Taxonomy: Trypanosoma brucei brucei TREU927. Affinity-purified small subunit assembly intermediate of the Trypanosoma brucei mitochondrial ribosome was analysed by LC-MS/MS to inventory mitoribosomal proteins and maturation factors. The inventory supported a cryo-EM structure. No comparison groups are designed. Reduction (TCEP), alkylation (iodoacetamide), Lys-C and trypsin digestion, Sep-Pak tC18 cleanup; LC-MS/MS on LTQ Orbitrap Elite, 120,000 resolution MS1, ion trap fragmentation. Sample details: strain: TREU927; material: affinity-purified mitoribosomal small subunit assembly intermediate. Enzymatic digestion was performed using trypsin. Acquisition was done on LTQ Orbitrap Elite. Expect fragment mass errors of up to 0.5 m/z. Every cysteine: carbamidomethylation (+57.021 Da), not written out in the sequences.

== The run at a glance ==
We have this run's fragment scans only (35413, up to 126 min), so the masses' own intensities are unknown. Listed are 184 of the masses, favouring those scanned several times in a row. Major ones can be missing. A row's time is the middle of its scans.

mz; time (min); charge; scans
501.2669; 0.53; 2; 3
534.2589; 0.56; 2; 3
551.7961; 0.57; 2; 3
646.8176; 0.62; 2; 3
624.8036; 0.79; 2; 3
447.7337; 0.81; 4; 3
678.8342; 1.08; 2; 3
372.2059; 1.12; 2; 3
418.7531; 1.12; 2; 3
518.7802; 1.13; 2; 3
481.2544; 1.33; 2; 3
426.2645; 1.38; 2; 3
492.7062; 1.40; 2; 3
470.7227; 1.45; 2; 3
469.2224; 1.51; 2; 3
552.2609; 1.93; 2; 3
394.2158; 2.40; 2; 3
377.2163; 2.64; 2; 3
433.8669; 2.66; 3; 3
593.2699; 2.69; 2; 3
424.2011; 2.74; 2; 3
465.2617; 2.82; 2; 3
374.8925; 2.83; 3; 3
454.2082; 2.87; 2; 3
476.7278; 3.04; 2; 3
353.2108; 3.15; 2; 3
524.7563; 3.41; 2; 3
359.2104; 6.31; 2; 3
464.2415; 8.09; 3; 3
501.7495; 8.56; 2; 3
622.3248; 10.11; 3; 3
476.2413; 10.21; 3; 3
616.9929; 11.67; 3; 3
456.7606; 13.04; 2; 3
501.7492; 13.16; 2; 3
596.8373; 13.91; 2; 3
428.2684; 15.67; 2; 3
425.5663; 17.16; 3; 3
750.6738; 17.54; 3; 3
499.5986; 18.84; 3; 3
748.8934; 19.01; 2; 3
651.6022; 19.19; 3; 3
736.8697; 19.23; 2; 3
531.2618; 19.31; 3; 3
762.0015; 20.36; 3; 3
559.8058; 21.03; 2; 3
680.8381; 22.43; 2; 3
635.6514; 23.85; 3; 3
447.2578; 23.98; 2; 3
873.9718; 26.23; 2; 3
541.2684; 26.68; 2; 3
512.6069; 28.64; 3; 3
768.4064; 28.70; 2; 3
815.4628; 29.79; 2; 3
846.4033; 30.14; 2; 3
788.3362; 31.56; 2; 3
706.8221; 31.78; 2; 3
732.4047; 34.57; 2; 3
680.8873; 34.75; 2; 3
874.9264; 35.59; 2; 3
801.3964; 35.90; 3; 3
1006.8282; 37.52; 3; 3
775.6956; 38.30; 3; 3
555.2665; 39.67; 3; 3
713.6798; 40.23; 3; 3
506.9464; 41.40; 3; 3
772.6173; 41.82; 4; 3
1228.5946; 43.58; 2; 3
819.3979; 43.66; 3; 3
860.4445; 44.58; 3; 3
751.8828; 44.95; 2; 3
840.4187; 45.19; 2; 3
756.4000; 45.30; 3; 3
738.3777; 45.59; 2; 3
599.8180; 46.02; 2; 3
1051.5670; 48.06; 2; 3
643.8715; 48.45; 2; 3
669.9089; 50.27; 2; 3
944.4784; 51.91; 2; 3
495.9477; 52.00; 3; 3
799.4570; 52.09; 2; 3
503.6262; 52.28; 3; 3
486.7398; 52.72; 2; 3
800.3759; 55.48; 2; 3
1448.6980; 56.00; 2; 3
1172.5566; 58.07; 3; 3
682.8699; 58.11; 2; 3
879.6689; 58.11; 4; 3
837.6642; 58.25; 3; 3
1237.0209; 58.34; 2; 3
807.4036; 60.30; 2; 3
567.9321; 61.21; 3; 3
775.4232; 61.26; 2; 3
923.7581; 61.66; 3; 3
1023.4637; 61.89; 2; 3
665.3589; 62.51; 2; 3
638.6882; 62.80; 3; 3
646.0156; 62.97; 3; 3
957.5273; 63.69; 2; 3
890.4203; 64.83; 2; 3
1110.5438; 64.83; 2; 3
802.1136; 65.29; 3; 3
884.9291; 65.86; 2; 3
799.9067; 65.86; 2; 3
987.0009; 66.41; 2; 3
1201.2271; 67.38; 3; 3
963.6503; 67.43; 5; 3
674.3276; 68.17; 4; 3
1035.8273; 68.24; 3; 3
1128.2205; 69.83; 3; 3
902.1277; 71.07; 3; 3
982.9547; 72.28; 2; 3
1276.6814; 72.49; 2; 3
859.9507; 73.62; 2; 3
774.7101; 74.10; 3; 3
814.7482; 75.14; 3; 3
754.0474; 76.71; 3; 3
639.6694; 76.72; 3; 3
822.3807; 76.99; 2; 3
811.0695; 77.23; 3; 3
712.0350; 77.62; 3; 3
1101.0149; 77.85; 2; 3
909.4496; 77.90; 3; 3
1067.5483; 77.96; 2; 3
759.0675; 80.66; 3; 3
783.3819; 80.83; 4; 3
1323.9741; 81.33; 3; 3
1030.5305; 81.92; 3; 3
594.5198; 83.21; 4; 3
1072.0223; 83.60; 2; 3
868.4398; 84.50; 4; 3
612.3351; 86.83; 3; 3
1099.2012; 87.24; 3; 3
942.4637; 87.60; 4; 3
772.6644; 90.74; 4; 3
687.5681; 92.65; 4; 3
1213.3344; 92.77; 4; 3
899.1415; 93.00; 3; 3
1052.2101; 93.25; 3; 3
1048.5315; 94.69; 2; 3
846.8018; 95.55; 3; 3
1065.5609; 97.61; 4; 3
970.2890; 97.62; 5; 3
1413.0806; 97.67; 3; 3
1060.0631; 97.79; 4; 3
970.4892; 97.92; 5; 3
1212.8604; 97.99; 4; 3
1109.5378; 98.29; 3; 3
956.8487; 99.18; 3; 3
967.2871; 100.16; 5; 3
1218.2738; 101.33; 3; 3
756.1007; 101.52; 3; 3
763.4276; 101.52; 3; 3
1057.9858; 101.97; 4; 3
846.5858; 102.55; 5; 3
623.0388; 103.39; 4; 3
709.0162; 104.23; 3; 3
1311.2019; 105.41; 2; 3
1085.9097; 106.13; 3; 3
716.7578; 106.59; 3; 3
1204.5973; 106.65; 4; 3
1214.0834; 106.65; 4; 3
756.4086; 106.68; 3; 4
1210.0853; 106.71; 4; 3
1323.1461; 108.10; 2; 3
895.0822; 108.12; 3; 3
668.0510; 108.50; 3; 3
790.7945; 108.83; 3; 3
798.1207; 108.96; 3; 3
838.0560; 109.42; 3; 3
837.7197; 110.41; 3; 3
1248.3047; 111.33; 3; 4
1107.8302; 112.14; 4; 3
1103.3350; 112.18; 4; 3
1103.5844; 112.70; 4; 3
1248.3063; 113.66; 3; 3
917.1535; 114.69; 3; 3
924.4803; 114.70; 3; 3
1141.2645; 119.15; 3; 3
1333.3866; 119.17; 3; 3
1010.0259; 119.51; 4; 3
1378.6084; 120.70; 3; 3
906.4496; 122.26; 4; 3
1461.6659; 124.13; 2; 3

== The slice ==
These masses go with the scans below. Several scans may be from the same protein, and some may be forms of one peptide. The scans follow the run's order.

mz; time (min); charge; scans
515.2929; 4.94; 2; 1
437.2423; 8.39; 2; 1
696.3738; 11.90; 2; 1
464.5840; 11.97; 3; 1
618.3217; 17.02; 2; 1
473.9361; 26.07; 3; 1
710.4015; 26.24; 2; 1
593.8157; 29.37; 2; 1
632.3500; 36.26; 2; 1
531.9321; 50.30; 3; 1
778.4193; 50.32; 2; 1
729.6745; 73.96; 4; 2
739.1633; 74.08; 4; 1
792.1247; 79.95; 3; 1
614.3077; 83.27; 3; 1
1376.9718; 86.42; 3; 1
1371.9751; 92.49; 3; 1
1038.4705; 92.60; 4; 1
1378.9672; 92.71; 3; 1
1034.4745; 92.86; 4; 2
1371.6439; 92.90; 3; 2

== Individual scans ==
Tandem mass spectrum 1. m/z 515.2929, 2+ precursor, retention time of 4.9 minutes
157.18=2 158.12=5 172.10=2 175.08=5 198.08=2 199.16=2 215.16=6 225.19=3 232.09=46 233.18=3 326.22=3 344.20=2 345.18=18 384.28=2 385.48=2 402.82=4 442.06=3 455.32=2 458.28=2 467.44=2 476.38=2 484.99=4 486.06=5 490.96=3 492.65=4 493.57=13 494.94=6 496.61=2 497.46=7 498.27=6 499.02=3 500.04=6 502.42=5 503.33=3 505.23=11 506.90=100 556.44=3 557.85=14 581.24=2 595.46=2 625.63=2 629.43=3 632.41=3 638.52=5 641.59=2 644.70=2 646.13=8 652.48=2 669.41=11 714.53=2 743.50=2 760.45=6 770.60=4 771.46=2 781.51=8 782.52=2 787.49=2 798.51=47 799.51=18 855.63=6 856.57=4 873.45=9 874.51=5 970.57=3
Best match: RINATIEGR
Estimated confidence: high
Ions assigned: y1-H2O 157.18, y1-NH3 158.12, y1 175.08, y2-NH3 215.16, y2 232.09, y3-NH3 344.20, b3 384.28, b4 455.32, b5 556.44, y6 646.13, b6-NH3 652.48, b6 669.41, y7 760.45, b7-NH3 781.51, b7-NH3 iso1 782.52, b7 798.51, b7 iso1 799.51, y8 873.45, y8 iso1 874.51

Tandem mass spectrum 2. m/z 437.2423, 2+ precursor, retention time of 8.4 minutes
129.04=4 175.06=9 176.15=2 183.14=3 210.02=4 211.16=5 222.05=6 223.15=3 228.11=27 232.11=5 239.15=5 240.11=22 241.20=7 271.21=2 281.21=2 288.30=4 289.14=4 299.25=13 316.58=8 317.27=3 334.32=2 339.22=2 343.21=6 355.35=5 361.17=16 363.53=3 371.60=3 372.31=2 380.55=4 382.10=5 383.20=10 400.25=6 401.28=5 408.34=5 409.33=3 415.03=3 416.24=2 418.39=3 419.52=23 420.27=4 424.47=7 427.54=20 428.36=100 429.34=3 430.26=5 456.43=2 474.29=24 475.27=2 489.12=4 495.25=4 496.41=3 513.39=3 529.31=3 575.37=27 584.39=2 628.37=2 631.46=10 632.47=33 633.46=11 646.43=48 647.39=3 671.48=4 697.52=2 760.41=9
Compared with scan 1, the neutral mass is about 156.10 Da lighter. The peaks in common include scan 1's y1, y2, y6 and y7. Moved by the same mass: scan 1's b3 to 228.11 (b2 here), b4 to 299.25 (b3 here), b5 to 400.25 (b4 here), b6 to 513.39 (b5 here).
Best match: INATIEGR
Estimated confidence: high
Ions assigned: y1 175.06, b2-NH3 211.16, b2 228.11, y2 232.11, a3 271.21, b3-H2O 281.21, b3 299.25, y3-H2O 343.21, y3 361.17, b4-NH3 383.20, b4 400.25, p-H2O^2 428.36, y4 474.29, y4 iso1 475.27, b5-H2O 495.25, b5 513.39, y5 575.37, y6-H2O 628.37, y6 646.43, y6 iso1 647.39, y7 760.41

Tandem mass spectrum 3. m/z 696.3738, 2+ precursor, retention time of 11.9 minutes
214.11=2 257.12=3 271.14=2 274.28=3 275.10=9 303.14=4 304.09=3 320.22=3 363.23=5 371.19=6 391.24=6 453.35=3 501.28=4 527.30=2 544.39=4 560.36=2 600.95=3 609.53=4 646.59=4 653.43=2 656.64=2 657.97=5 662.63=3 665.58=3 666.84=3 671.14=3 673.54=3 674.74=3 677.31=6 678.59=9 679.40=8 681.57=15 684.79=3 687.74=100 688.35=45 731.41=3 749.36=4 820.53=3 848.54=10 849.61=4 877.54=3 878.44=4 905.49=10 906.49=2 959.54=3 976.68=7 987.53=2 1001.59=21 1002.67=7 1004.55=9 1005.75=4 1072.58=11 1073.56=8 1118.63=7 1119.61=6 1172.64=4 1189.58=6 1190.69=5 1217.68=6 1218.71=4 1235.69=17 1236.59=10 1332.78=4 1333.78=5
Best match: RYAPSSSVGVNVR
Estimated confidence: high
Ions assigned: y2-NH3 257.12, y2 274.28, b2-NH3 303.14, b2 320.22, a3 363.23, y3-NH3 371.19, b3 391.24, y10^2 501.28, y5-NH3 527.30, y5 544.39, p-H2O^2 687.74, p-NH3^2 688.35, b7-H2O 731.41, b7 749.36, b8 848.54, b8 iso1 849.61, a9 877.54, b9 905.49, b9 iso1 906.49, b10-NH3 987.53, y10 1001.59, y10 iso1 1002.67, b10 1004.55, y11 1072.58, y11 iso1 1073.56, b11 1118.63, b11 iso1 1119.61, y12 1235.69, y12 iso1 1236.59

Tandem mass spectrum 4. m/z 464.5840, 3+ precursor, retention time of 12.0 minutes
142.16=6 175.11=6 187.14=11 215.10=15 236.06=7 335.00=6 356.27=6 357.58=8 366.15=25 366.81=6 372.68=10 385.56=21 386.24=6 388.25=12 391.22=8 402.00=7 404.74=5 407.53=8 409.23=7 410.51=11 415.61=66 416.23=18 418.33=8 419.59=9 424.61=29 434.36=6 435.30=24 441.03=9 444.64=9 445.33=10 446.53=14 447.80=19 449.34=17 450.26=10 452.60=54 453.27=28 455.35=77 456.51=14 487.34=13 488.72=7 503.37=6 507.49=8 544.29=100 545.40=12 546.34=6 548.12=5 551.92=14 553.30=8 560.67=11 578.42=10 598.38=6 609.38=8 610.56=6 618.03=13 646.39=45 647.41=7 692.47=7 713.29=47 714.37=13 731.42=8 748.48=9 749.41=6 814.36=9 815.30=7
Best match: RYAPSSSVGVNVR
Estimated confidence: high
Ions assigned: y1 175.11, y7^2 or b7-H2O^2 366.15, y3 388.25, b3 391.22, y8^2 409.23, b8^2 424.61, y9^2 452.60, y4 487.34, y5 544.29, y5 iso1 545.40

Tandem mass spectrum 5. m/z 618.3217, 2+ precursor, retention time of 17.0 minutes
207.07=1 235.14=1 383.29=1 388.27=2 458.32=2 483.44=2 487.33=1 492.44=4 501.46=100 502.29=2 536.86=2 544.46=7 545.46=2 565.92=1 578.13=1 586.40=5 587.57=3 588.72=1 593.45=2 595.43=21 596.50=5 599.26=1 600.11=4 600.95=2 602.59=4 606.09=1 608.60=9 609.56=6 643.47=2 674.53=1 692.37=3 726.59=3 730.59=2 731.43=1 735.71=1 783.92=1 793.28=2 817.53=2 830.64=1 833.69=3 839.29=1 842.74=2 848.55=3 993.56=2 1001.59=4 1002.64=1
Relative to scan 3, this peptide measures about 156.10 Da lighter. Recurring here: scan 3's y5, y10 and y10^2. Shifted by that mass: scan 3's b7 to 593.45 (b6 here), b8 to 692.37 (b7 here), b10 to 848.55 (b9 here).
Best match: YAPSSSVGVNVR
Estimated confidence: high
Ions assigned: y3 388.27, y10-H2O^2 492.44, y10^2 501.46, y5 544.46, y5 iso1 545.46, b6 593.45, b7 692.37, b9 848.55, y10 1001.59, y10 iso1 1002.64

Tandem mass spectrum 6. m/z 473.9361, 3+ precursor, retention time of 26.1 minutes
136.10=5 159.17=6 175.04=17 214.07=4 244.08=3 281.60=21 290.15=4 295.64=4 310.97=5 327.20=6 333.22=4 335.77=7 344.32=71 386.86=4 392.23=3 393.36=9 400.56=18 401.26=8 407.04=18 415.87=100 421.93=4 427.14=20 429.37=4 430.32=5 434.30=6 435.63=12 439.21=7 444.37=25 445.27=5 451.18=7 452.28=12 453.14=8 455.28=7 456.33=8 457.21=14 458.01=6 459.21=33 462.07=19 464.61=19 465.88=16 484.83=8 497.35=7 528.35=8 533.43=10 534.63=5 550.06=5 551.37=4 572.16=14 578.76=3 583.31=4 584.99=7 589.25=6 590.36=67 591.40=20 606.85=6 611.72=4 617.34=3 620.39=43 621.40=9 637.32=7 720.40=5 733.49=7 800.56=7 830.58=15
Best match: RGVNYPLSVSLSK
Estimated confidence: high
Ions assigned: imm. Y 136.10, b6^2 344.32, y8-H2O^2 407.04, y8^2 415.87, b4 427.14, y4 434.30, b8^2 444.37, y9^2 497.35, b10-H2O^2 528.35, y5 533.43, b5 590.36, b5 iso1 591.40, y6 620.39, y6 iso1 621.40, y7 733.49, b7 800.56, y8 830.58

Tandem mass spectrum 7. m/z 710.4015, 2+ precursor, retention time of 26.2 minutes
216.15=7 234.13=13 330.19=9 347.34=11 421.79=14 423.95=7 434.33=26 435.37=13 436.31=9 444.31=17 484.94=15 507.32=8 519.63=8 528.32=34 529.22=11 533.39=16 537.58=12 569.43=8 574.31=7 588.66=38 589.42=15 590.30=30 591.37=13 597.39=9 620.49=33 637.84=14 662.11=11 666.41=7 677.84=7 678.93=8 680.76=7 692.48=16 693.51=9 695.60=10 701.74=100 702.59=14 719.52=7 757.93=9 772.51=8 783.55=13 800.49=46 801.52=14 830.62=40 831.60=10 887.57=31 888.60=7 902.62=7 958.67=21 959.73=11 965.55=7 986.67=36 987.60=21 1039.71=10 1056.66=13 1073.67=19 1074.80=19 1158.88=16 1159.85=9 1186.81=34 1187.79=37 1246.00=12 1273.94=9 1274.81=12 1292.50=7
Same neutral mass as scan 6, at another charge and at about the same time. Recurring here: scan 6's b5, b7, b8^2, y4, y5, y6 and y8.
Best match: RGVNYPLSVSLSK
Estimated confidence: high
Ions assigned: y2-H2O 216.15, y2 234.13, y3-NH3 330.19, y3 347.34, y4 434.33, b8^2 444.31, y5 533.39, b10^2 537.58, b5 590.30, b5 iso1 591.37, y6 620.49, p-H2O^2 701.74, a7 772.51, b7-NH3 783.55, b7 800.49, b7 iso1 801.52, y8 830.62, y8 iso1 831.60, b8 887.57, b8 iso1 888.60, a9 958.67, b9 986.67, b9 iso1 987.60, b10-NH3 1056.66, b10 1073.67, b11 1186.81

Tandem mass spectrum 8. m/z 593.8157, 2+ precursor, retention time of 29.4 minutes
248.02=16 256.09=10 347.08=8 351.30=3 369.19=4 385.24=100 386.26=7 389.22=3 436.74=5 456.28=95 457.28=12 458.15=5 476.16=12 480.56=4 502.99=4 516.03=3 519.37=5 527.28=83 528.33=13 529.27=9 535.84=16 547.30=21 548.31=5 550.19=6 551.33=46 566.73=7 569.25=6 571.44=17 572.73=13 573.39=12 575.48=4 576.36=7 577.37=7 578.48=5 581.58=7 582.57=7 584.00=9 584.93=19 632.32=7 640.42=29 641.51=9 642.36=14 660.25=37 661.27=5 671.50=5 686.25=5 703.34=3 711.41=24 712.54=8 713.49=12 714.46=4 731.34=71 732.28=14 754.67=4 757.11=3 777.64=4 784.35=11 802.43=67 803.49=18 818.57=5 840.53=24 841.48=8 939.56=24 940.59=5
Best match: SCVEALAAPLR
Estimated confidence: high
Ions assigned: b2 248.02, b3 347.08, y3 385.24, y3 iso1 386.26, y4 456.28, y4 iso1 457.28, b4 476.16, y5 527.28, y5 iso1 528.33, b5 547.30, b5 iso1 548.31, p-H2O^2 584.93, a6 632.32, y6 640.42, y6 iso1 641.51, b6-H2O 642.36, b6 660.25, b6 iso1 661.27, a7 703.34, y7 711.41, y7 iso1 712.54, b7 731.34, b7 iso1 732.28, b8-H2O 784.35, b8 802.43, b8 iso1 803.49, y8 840.53, y8 iso1 841.48, y9 939.56, y9 iso1 940.59

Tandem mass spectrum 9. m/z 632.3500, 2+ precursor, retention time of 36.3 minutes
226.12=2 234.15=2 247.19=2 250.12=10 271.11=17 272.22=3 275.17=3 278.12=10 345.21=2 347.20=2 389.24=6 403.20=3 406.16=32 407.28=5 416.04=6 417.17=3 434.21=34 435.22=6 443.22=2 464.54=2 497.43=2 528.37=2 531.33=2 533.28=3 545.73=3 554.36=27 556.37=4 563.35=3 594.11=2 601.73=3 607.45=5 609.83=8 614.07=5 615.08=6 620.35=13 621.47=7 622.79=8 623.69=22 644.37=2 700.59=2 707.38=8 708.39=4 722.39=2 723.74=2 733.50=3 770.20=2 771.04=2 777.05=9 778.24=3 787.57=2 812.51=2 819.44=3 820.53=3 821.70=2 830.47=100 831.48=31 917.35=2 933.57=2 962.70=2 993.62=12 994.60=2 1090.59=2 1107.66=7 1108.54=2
Against scan 6, the neutral mass is about 156.10 Da lighter. Recurring here: scan 6's y5, y6, y7 and y8. Moved by the same mass: scan 6's b4 to 271.11 (b3 here), b7 to 644.37 (b6 here).
Best match: GVNYPLSVSLSK
Estimated confidence: high
Ions assigned: y2 234.15, b3 271.11, y3 347.20, a4 406.16, y4 or b4 434.21, b5 531.33, y5 533.28, y10^2 554.36, y6 620.35, y6 iso1 621.47, b6 644.37, y7 733.50, y8 830.47, y8 iso1 831.48, y9 993.62, y9 iso1 994.60, y10 1107.66, y10 iso1 1108.54

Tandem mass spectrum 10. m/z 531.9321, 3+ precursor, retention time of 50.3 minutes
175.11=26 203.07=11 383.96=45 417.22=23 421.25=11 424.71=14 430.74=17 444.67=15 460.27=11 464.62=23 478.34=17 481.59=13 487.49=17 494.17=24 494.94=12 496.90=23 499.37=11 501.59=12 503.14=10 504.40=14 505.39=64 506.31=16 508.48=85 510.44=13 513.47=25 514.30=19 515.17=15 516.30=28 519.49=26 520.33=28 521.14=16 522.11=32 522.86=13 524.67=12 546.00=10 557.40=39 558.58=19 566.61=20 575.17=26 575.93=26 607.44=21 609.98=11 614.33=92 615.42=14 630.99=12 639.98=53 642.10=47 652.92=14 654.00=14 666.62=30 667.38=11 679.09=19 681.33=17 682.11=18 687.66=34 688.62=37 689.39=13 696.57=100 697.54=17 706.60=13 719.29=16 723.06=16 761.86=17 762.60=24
Best match: AMLEAGVVPMPVVSR and a calcium ion in place of two protons (+37.947 Da), position not fixed by the fragments
Estimated confidence: fairly high
Ions assigned: y1 or a2 175.11, b2 203.07, y4 460.27, b10^2 519.49, y5 557.40, y5 iso1 558.58, y12^2 639.98, b13^2 666.62, y6 688.62, y13^2 696.57, y14^2 761.86

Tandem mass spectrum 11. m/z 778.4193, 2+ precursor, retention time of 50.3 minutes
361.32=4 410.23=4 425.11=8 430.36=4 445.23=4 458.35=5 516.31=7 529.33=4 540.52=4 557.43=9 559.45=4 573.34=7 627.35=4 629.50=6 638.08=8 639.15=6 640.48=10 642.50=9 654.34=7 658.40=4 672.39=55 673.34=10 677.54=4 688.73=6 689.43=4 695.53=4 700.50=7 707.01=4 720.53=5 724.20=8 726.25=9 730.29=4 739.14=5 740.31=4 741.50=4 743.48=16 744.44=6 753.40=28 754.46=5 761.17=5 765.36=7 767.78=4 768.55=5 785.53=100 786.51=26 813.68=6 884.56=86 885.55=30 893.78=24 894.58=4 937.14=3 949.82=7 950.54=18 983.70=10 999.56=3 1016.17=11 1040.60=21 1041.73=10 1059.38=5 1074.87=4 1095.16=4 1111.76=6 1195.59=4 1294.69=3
Best match: AMLEAGVVPMPVVSR
Estimated confidence: high
Ions assigned: y3 361.32, b4 445.23, b5 516.31, y5 557.43, b6 573.34, b7-H2O 654.34, b7 672.39, b7 iso1 673.34, y13^2 677.54, b8-H2O 753.40, b8-H2O iso1 754.46, y7-NH3 768.55, y7 785.53, y7 iso1 786.51, y8 884.56, y8 iso1 885.55, y9 983.70, b10 999.56, y10 1040.60, y10 iso1 1041.73, y11 1111.76, b12 1195.59, b13 1294.69

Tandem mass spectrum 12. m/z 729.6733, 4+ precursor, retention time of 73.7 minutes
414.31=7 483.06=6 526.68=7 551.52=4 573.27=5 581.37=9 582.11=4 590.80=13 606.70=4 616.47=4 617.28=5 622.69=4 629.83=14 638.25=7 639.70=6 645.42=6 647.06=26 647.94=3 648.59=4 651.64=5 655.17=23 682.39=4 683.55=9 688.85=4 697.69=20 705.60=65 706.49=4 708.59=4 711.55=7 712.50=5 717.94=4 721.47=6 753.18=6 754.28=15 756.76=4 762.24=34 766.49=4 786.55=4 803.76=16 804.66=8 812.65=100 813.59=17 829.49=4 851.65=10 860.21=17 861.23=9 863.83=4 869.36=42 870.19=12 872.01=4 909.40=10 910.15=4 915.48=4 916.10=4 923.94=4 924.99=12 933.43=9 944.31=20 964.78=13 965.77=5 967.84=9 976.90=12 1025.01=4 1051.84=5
Best match: TALQKPVLLSQLTLTPLVDHVISLCR
Estimated confidence: high
Ions assigned: b4 414.31, b12^2 647.06, y11^2 655.17, b13^2 697.69, y12^2 705.60, b14^2 754.28, y13^2 762.24, y14^2 812.65, b8 851.65, y15-H2O^2 860.21, y15^2 869.36, b17^2 or y24-H2O^3 909.40, b9 964.78, b9 iso1 965.77, y17^2 976.90

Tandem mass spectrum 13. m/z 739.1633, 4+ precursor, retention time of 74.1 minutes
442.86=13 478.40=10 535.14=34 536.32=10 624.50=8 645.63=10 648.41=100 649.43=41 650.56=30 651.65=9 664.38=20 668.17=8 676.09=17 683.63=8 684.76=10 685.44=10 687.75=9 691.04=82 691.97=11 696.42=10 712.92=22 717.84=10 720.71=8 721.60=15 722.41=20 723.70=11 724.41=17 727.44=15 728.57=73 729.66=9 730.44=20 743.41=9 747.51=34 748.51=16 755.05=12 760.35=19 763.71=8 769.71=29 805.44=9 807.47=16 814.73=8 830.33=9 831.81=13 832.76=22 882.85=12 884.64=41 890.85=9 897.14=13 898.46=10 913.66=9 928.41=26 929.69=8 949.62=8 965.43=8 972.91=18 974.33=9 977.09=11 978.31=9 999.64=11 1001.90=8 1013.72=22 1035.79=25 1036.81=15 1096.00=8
Best match: unknown

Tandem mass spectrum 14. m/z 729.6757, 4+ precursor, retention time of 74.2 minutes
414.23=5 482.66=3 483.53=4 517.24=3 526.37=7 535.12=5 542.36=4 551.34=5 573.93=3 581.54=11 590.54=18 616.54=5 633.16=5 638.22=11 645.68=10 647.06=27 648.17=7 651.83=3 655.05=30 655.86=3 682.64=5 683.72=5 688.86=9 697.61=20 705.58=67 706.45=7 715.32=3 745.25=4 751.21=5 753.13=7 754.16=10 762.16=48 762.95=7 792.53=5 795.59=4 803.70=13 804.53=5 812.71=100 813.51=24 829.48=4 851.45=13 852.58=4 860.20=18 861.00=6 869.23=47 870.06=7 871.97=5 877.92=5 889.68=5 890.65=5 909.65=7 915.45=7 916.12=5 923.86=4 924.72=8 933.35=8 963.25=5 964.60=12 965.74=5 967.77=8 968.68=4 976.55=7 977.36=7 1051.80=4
Same precursor as scan 12. The peaks in common include scan 12's b13^2, b14^2, y11^2, y12^2, y13^2, y14^2, y15^2 and y17^2.
Best match: TALQKPVLLSQLTLTPLVDHVISLCR
Estimated confidence: high
Ions assigned: b4 414.23, y4 535.12, b5 542.36, b11^2 590.54, b12^2 647.06, y11^2 655.05, b13^2 697.61, y12^2 705.58, b14^2 754.16, y13^2 762.16, y14^2 812.71, b8 851.45, b8 iso1 852.58, y15-H2O^2 860.20, y15^2 869.23, b9 964.60, b9 iso1 965.74, y17^2 976.55

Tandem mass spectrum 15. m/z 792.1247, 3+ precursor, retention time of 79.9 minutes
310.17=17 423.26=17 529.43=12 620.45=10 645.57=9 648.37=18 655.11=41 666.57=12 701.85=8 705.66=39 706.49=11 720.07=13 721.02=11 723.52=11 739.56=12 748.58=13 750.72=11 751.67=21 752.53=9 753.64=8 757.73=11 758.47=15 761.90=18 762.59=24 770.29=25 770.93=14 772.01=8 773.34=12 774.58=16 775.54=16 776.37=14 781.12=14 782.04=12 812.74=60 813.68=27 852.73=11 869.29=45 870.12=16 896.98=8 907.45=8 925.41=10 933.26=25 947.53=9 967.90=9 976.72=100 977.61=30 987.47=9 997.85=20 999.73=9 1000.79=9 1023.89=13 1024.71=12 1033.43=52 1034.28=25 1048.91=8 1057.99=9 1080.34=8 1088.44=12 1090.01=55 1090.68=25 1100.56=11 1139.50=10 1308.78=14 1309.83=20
Against scan 12, this peptide measures about 541.31 Da lighter. Recurring here: that scan's y11^2, y12^2, y13^2, y14^2, y15^2 and y17^2. Moved by the same mass: scan 12's b8 to 310.17 (b3 here), b9 to 423.26 (b4 here).
Best match: PVLLSQLTLTPLVDHVISLCR
Estimated confidence: high
Ions assigned: b3 310.17, b4 423.26, b6-H2O 620.45, y5 648.37, y11^2 655.11, y12^2 705.66, y13^2 761.90, y14^2 812.74, y15^2 869.29, y16^2 933.26, b9-H2O 947.53, y17^2 976.72, y18^2 1033.43, y19^2 1090.01, b20^2 1100.56, y20^2 1139.50, y11 1308.78

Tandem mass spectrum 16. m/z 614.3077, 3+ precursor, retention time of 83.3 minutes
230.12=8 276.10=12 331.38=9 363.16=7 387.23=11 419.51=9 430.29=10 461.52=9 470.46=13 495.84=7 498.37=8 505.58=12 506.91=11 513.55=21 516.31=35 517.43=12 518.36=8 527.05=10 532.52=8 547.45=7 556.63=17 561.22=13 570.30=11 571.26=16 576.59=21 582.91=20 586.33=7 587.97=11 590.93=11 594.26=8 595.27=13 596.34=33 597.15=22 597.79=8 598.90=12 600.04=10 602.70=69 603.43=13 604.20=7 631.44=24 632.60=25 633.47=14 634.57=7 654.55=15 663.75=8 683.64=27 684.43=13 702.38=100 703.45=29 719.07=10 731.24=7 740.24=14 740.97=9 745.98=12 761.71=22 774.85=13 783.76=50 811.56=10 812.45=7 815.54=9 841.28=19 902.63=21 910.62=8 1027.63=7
Best match: none found

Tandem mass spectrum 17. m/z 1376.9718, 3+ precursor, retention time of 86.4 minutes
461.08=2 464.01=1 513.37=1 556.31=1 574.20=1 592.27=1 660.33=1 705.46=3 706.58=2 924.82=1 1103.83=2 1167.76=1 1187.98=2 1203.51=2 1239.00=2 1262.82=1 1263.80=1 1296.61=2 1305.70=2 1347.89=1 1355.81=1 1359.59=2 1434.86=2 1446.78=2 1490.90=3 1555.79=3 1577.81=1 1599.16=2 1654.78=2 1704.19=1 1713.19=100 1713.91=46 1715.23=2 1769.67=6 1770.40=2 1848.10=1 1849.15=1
Best match: ESDM[+15.9949]LIPMSELLYDAAELEDSGEVGEVTSRPTAELCR
Estimated confidence: fairly high
Ions assigned: b6 705.46, y22^2 1203.51, y23^2 1239.00, y27^2 1490.90, y31^2 1713.19, y32^2 1769.67

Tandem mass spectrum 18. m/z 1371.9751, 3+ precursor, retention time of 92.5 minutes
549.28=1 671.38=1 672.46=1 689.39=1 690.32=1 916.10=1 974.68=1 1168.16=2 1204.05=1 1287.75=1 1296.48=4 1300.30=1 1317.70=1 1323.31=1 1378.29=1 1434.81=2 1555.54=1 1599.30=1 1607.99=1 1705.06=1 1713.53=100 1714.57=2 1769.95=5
Best match: no reliable match

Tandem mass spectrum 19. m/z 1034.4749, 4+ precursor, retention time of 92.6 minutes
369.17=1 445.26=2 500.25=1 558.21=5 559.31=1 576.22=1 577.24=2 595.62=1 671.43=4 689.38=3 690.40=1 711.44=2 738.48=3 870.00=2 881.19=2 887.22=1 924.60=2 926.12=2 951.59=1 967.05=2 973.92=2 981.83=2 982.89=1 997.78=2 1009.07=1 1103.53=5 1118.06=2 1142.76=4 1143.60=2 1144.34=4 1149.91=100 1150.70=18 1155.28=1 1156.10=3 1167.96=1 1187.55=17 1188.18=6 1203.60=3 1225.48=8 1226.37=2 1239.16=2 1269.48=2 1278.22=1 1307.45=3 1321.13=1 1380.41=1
Best match: ESDMLIPMSELLYDAAELEDSGEVGEVTSRPTAELCR + a sodium ion in place of a proton (+21.982 Da) (site open)
Estimated confidence: low
Ions assigned: b5-H2O 558.21, b5-H2O iso1 559.31, b6-H2O 671.43, b6 689.38, b6 iso1 690.40, y13^2 738.48, y16^2 881.19, y17^2 924.60, y31^3 1149.91, y32^3 1187.55, b21^2 1188.18

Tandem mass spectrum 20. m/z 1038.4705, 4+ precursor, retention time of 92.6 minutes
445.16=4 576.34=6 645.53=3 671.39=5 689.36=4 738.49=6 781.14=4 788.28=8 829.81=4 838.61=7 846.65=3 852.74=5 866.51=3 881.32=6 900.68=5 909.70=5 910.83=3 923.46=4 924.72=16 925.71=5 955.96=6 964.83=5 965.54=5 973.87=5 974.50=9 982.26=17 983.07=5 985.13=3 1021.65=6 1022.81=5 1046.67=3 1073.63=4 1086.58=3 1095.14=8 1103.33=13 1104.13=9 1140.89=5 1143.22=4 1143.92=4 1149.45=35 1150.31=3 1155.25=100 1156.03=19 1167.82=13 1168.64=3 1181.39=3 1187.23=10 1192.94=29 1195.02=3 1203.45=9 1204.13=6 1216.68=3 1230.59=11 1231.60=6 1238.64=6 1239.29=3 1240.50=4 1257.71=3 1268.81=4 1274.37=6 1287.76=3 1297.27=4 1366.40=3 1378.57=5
Best match: ESDMLIPMSELLYDAAELEDSGEVGEVTSRPTAELCR with a potassium ion in place of a proton (+37.956 Da) (unlocalised)
Estimated confidence: fairly high
Ions assigned: b4-H2O 445.16, b5 576.34, b6-H2O 671.39, b6 689.36, y17^2 924.72, y18^2 982.26, y19^2 1046.67, b19^2 1095.14, y20^2 1103.33, y31^3 1155.25, y21^2 1167.82, b21-H2O^2 1187.23, y32^3 1192.94, y22^2 1203.45, y33^3 1230.59, y23^2 1238.64

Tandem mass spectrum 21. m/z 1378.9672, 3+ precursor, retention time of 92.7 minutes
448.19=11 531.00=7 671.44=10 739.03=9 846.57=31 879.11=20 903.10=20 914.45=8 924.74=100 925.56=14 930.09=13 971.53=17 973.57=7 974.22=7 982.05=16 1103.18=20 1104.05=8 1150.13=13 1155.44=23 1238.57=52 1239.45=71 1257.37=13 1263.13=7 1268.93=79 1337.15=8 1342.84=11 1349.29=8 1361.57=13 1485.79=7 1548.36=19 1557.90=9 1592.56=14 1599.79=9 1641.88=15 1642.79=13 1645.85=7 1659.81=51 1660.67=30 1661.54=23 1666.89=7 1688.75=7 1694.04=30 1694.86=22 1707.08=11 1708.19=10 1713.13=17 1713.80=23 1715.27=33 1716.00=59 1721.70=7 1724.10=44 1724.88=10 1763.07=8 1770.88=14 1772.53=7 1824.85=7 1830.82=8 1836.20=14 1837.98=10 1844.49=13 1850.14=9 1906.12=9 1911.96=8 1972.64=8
Best match: ESDMLIPMSELLYDAAELEDSGEVGEVTSRPTAELCR plus a sodium ion in place of a proton (+21.982 Da), site not determined
Estimated confidence: low
Ions assigned: y3 448.19, b6-H2O 671.44, y7 846.57, y17^2 924.74, y18^2 982.05, y20^2 1103.18, b10 1155.44, y23^2 1238.57, y34^3 1268.93, b14-H2O 1641.88, b14-H2O iso1 1642.79, b14 1659.81, b14 iso1 1660.67, b31^2 1694.04, y31^2 1724.10, b33-H2O^2 1770.88, y17-NH3 1830.82, b34^2 1844.49

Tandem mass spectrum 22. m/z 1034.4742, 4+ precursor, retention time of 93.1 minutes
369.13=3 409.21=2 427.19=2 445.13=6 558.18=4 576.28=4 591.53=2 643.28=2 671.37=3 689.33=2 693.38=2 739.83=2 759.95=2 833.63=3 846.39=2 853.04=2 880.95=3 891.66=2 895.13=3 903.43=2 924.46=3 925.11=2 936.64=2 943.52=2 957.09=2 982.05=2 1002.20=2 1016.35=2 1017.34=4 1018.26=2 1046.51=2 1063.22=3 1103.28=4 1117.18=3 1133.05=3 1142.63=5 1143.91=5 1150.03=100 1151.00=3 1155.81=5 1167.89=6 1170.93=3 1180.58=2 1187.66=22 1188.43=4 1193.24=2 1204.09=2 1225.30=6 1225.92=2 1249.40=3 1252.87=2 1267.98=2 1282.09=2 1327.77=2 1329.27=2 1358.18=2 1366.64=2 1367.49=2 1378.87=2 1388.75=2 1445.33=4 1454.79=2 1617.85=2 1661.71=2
Best match: none found

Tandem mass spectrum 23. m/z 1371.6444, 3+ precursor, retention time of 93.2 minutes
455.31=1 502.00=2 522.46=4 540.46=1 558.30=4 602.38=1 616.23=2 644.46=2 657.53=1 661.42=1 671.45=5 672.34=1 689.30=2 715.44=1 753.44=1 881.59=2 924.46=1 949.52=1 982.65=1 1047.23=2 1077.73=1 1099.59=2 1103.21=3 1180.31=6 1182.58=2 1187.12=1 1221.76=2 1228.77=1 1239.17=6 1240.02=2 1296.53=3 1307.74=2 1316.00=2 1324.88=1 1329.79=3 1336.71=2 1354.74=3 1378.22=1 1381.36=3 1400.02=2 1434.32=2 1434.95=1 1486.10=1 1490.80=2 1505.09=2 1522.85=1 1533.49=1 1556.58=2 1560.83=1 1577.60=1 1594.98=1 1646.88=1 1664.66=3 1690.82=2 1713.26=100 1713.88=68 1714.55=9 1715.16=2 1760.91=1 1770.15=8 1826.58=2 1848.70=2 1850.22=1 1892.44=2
Best match: ESDMLIPMSELLYDAAELEDSGEVGEVTSRPTAELCR
Estimated confidence: fairly high
Ions assigned: b5-H2O 558.30, b6-H2O 671.45, b6-H2O iso1 672.34, b6 689.30, y20^2 1103.21, y24^2 1296.53, y30^2 1664.66, y31^2 1713.26

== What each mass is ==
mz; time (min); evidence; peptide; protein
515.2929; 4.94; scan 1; RINATIEGR; Tb08.28A12.190
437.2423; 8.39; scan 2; INATIEGR; Tb08.28A12.190
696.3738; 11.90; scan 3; RYAPSSSVGVNVR; Tb08.28A12.190
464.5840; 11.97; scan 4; RYAPSSSVGVNVR; Tb08.28A12.190
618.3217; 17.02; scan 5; YAPSSSVGVNVR; Tb08.28A12.190
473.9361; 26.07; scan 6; RGVNYPLSVSLSK; Tb08.28A12.190
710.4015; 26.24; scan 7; RGVNYPLSVSLSK; Tb08.28A12.190
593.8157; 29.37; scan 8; SCVEALAAPLR; Tb08.28A12.190
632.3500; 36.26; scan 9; GVNYPLSVSLSK; Tb08.28A12.190
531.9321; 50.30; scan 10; AMLEAGVVPMPVVSR + a calcium ion in place of two protons (+37.947 Da) (site open); Tb08.28A12.190
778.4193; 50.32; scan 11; AMLEAGVVPMPVVSR; Tb08.28A12.190
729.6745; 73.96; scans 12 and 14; TALQKPVLLSQLTLTPLVDHVISLCR; Tb08.28A12.190
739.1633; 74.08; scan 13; unassigned; -
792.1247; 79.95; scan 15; PVLLSQLTLTPLVDHVISLCR; Tb08.28A12.190
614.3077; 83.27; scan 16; unassigned; -
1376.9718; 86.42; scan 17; ESDM[+15.9949]LIPMSELLYDAAELEDSGEVGEVTSRPTAELCR; Tb08.28A12.190
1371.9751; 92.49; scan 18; unassigned; -
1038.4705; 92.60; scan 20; ESDMLIPMSELLYDAAELEDSGEVGEVTSRPTAELCR, carrying a potassium ion in place of a proton (+37.956 Da) at an undetermined site; Tb08.28A12.190
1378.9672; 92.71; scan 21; ESDMLIPMSELLYDAAELEDSGEVGEVTSRPTAELCR + a sodium ion in place of a proton (+21.982 Da) (site open) (only a guess); Tb08.28A12.190, if the peptide is right
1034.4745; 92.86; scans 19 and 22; ESDMLIPMSELLYDAAELEDSGEVGEVTSRPTAELCR with a sodium ion in place of a proton (+21.982 Da); the site is not settled (only a guess); Tb08.28A12.190, if the peptide is right
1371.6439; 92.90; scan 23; ESDMLIPMSELLYDAAELEDSGEVGEVTSRPTAELCR; Tb08.28A12.190

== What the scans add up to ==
- Scans 1, 2, 3, 4, 5, 6, 7, 8, 9, 10, 11, 12, 14, 15, 17, 20 and 23: 11 peptides of Uncharacterized protein (Tb08.28A12.190, Q57WL3). These scans cover residues 537-549, 554-579, 603-641, 686-722 and 817-825 of its 905 residues. Scans 19 and 21 may belong here too.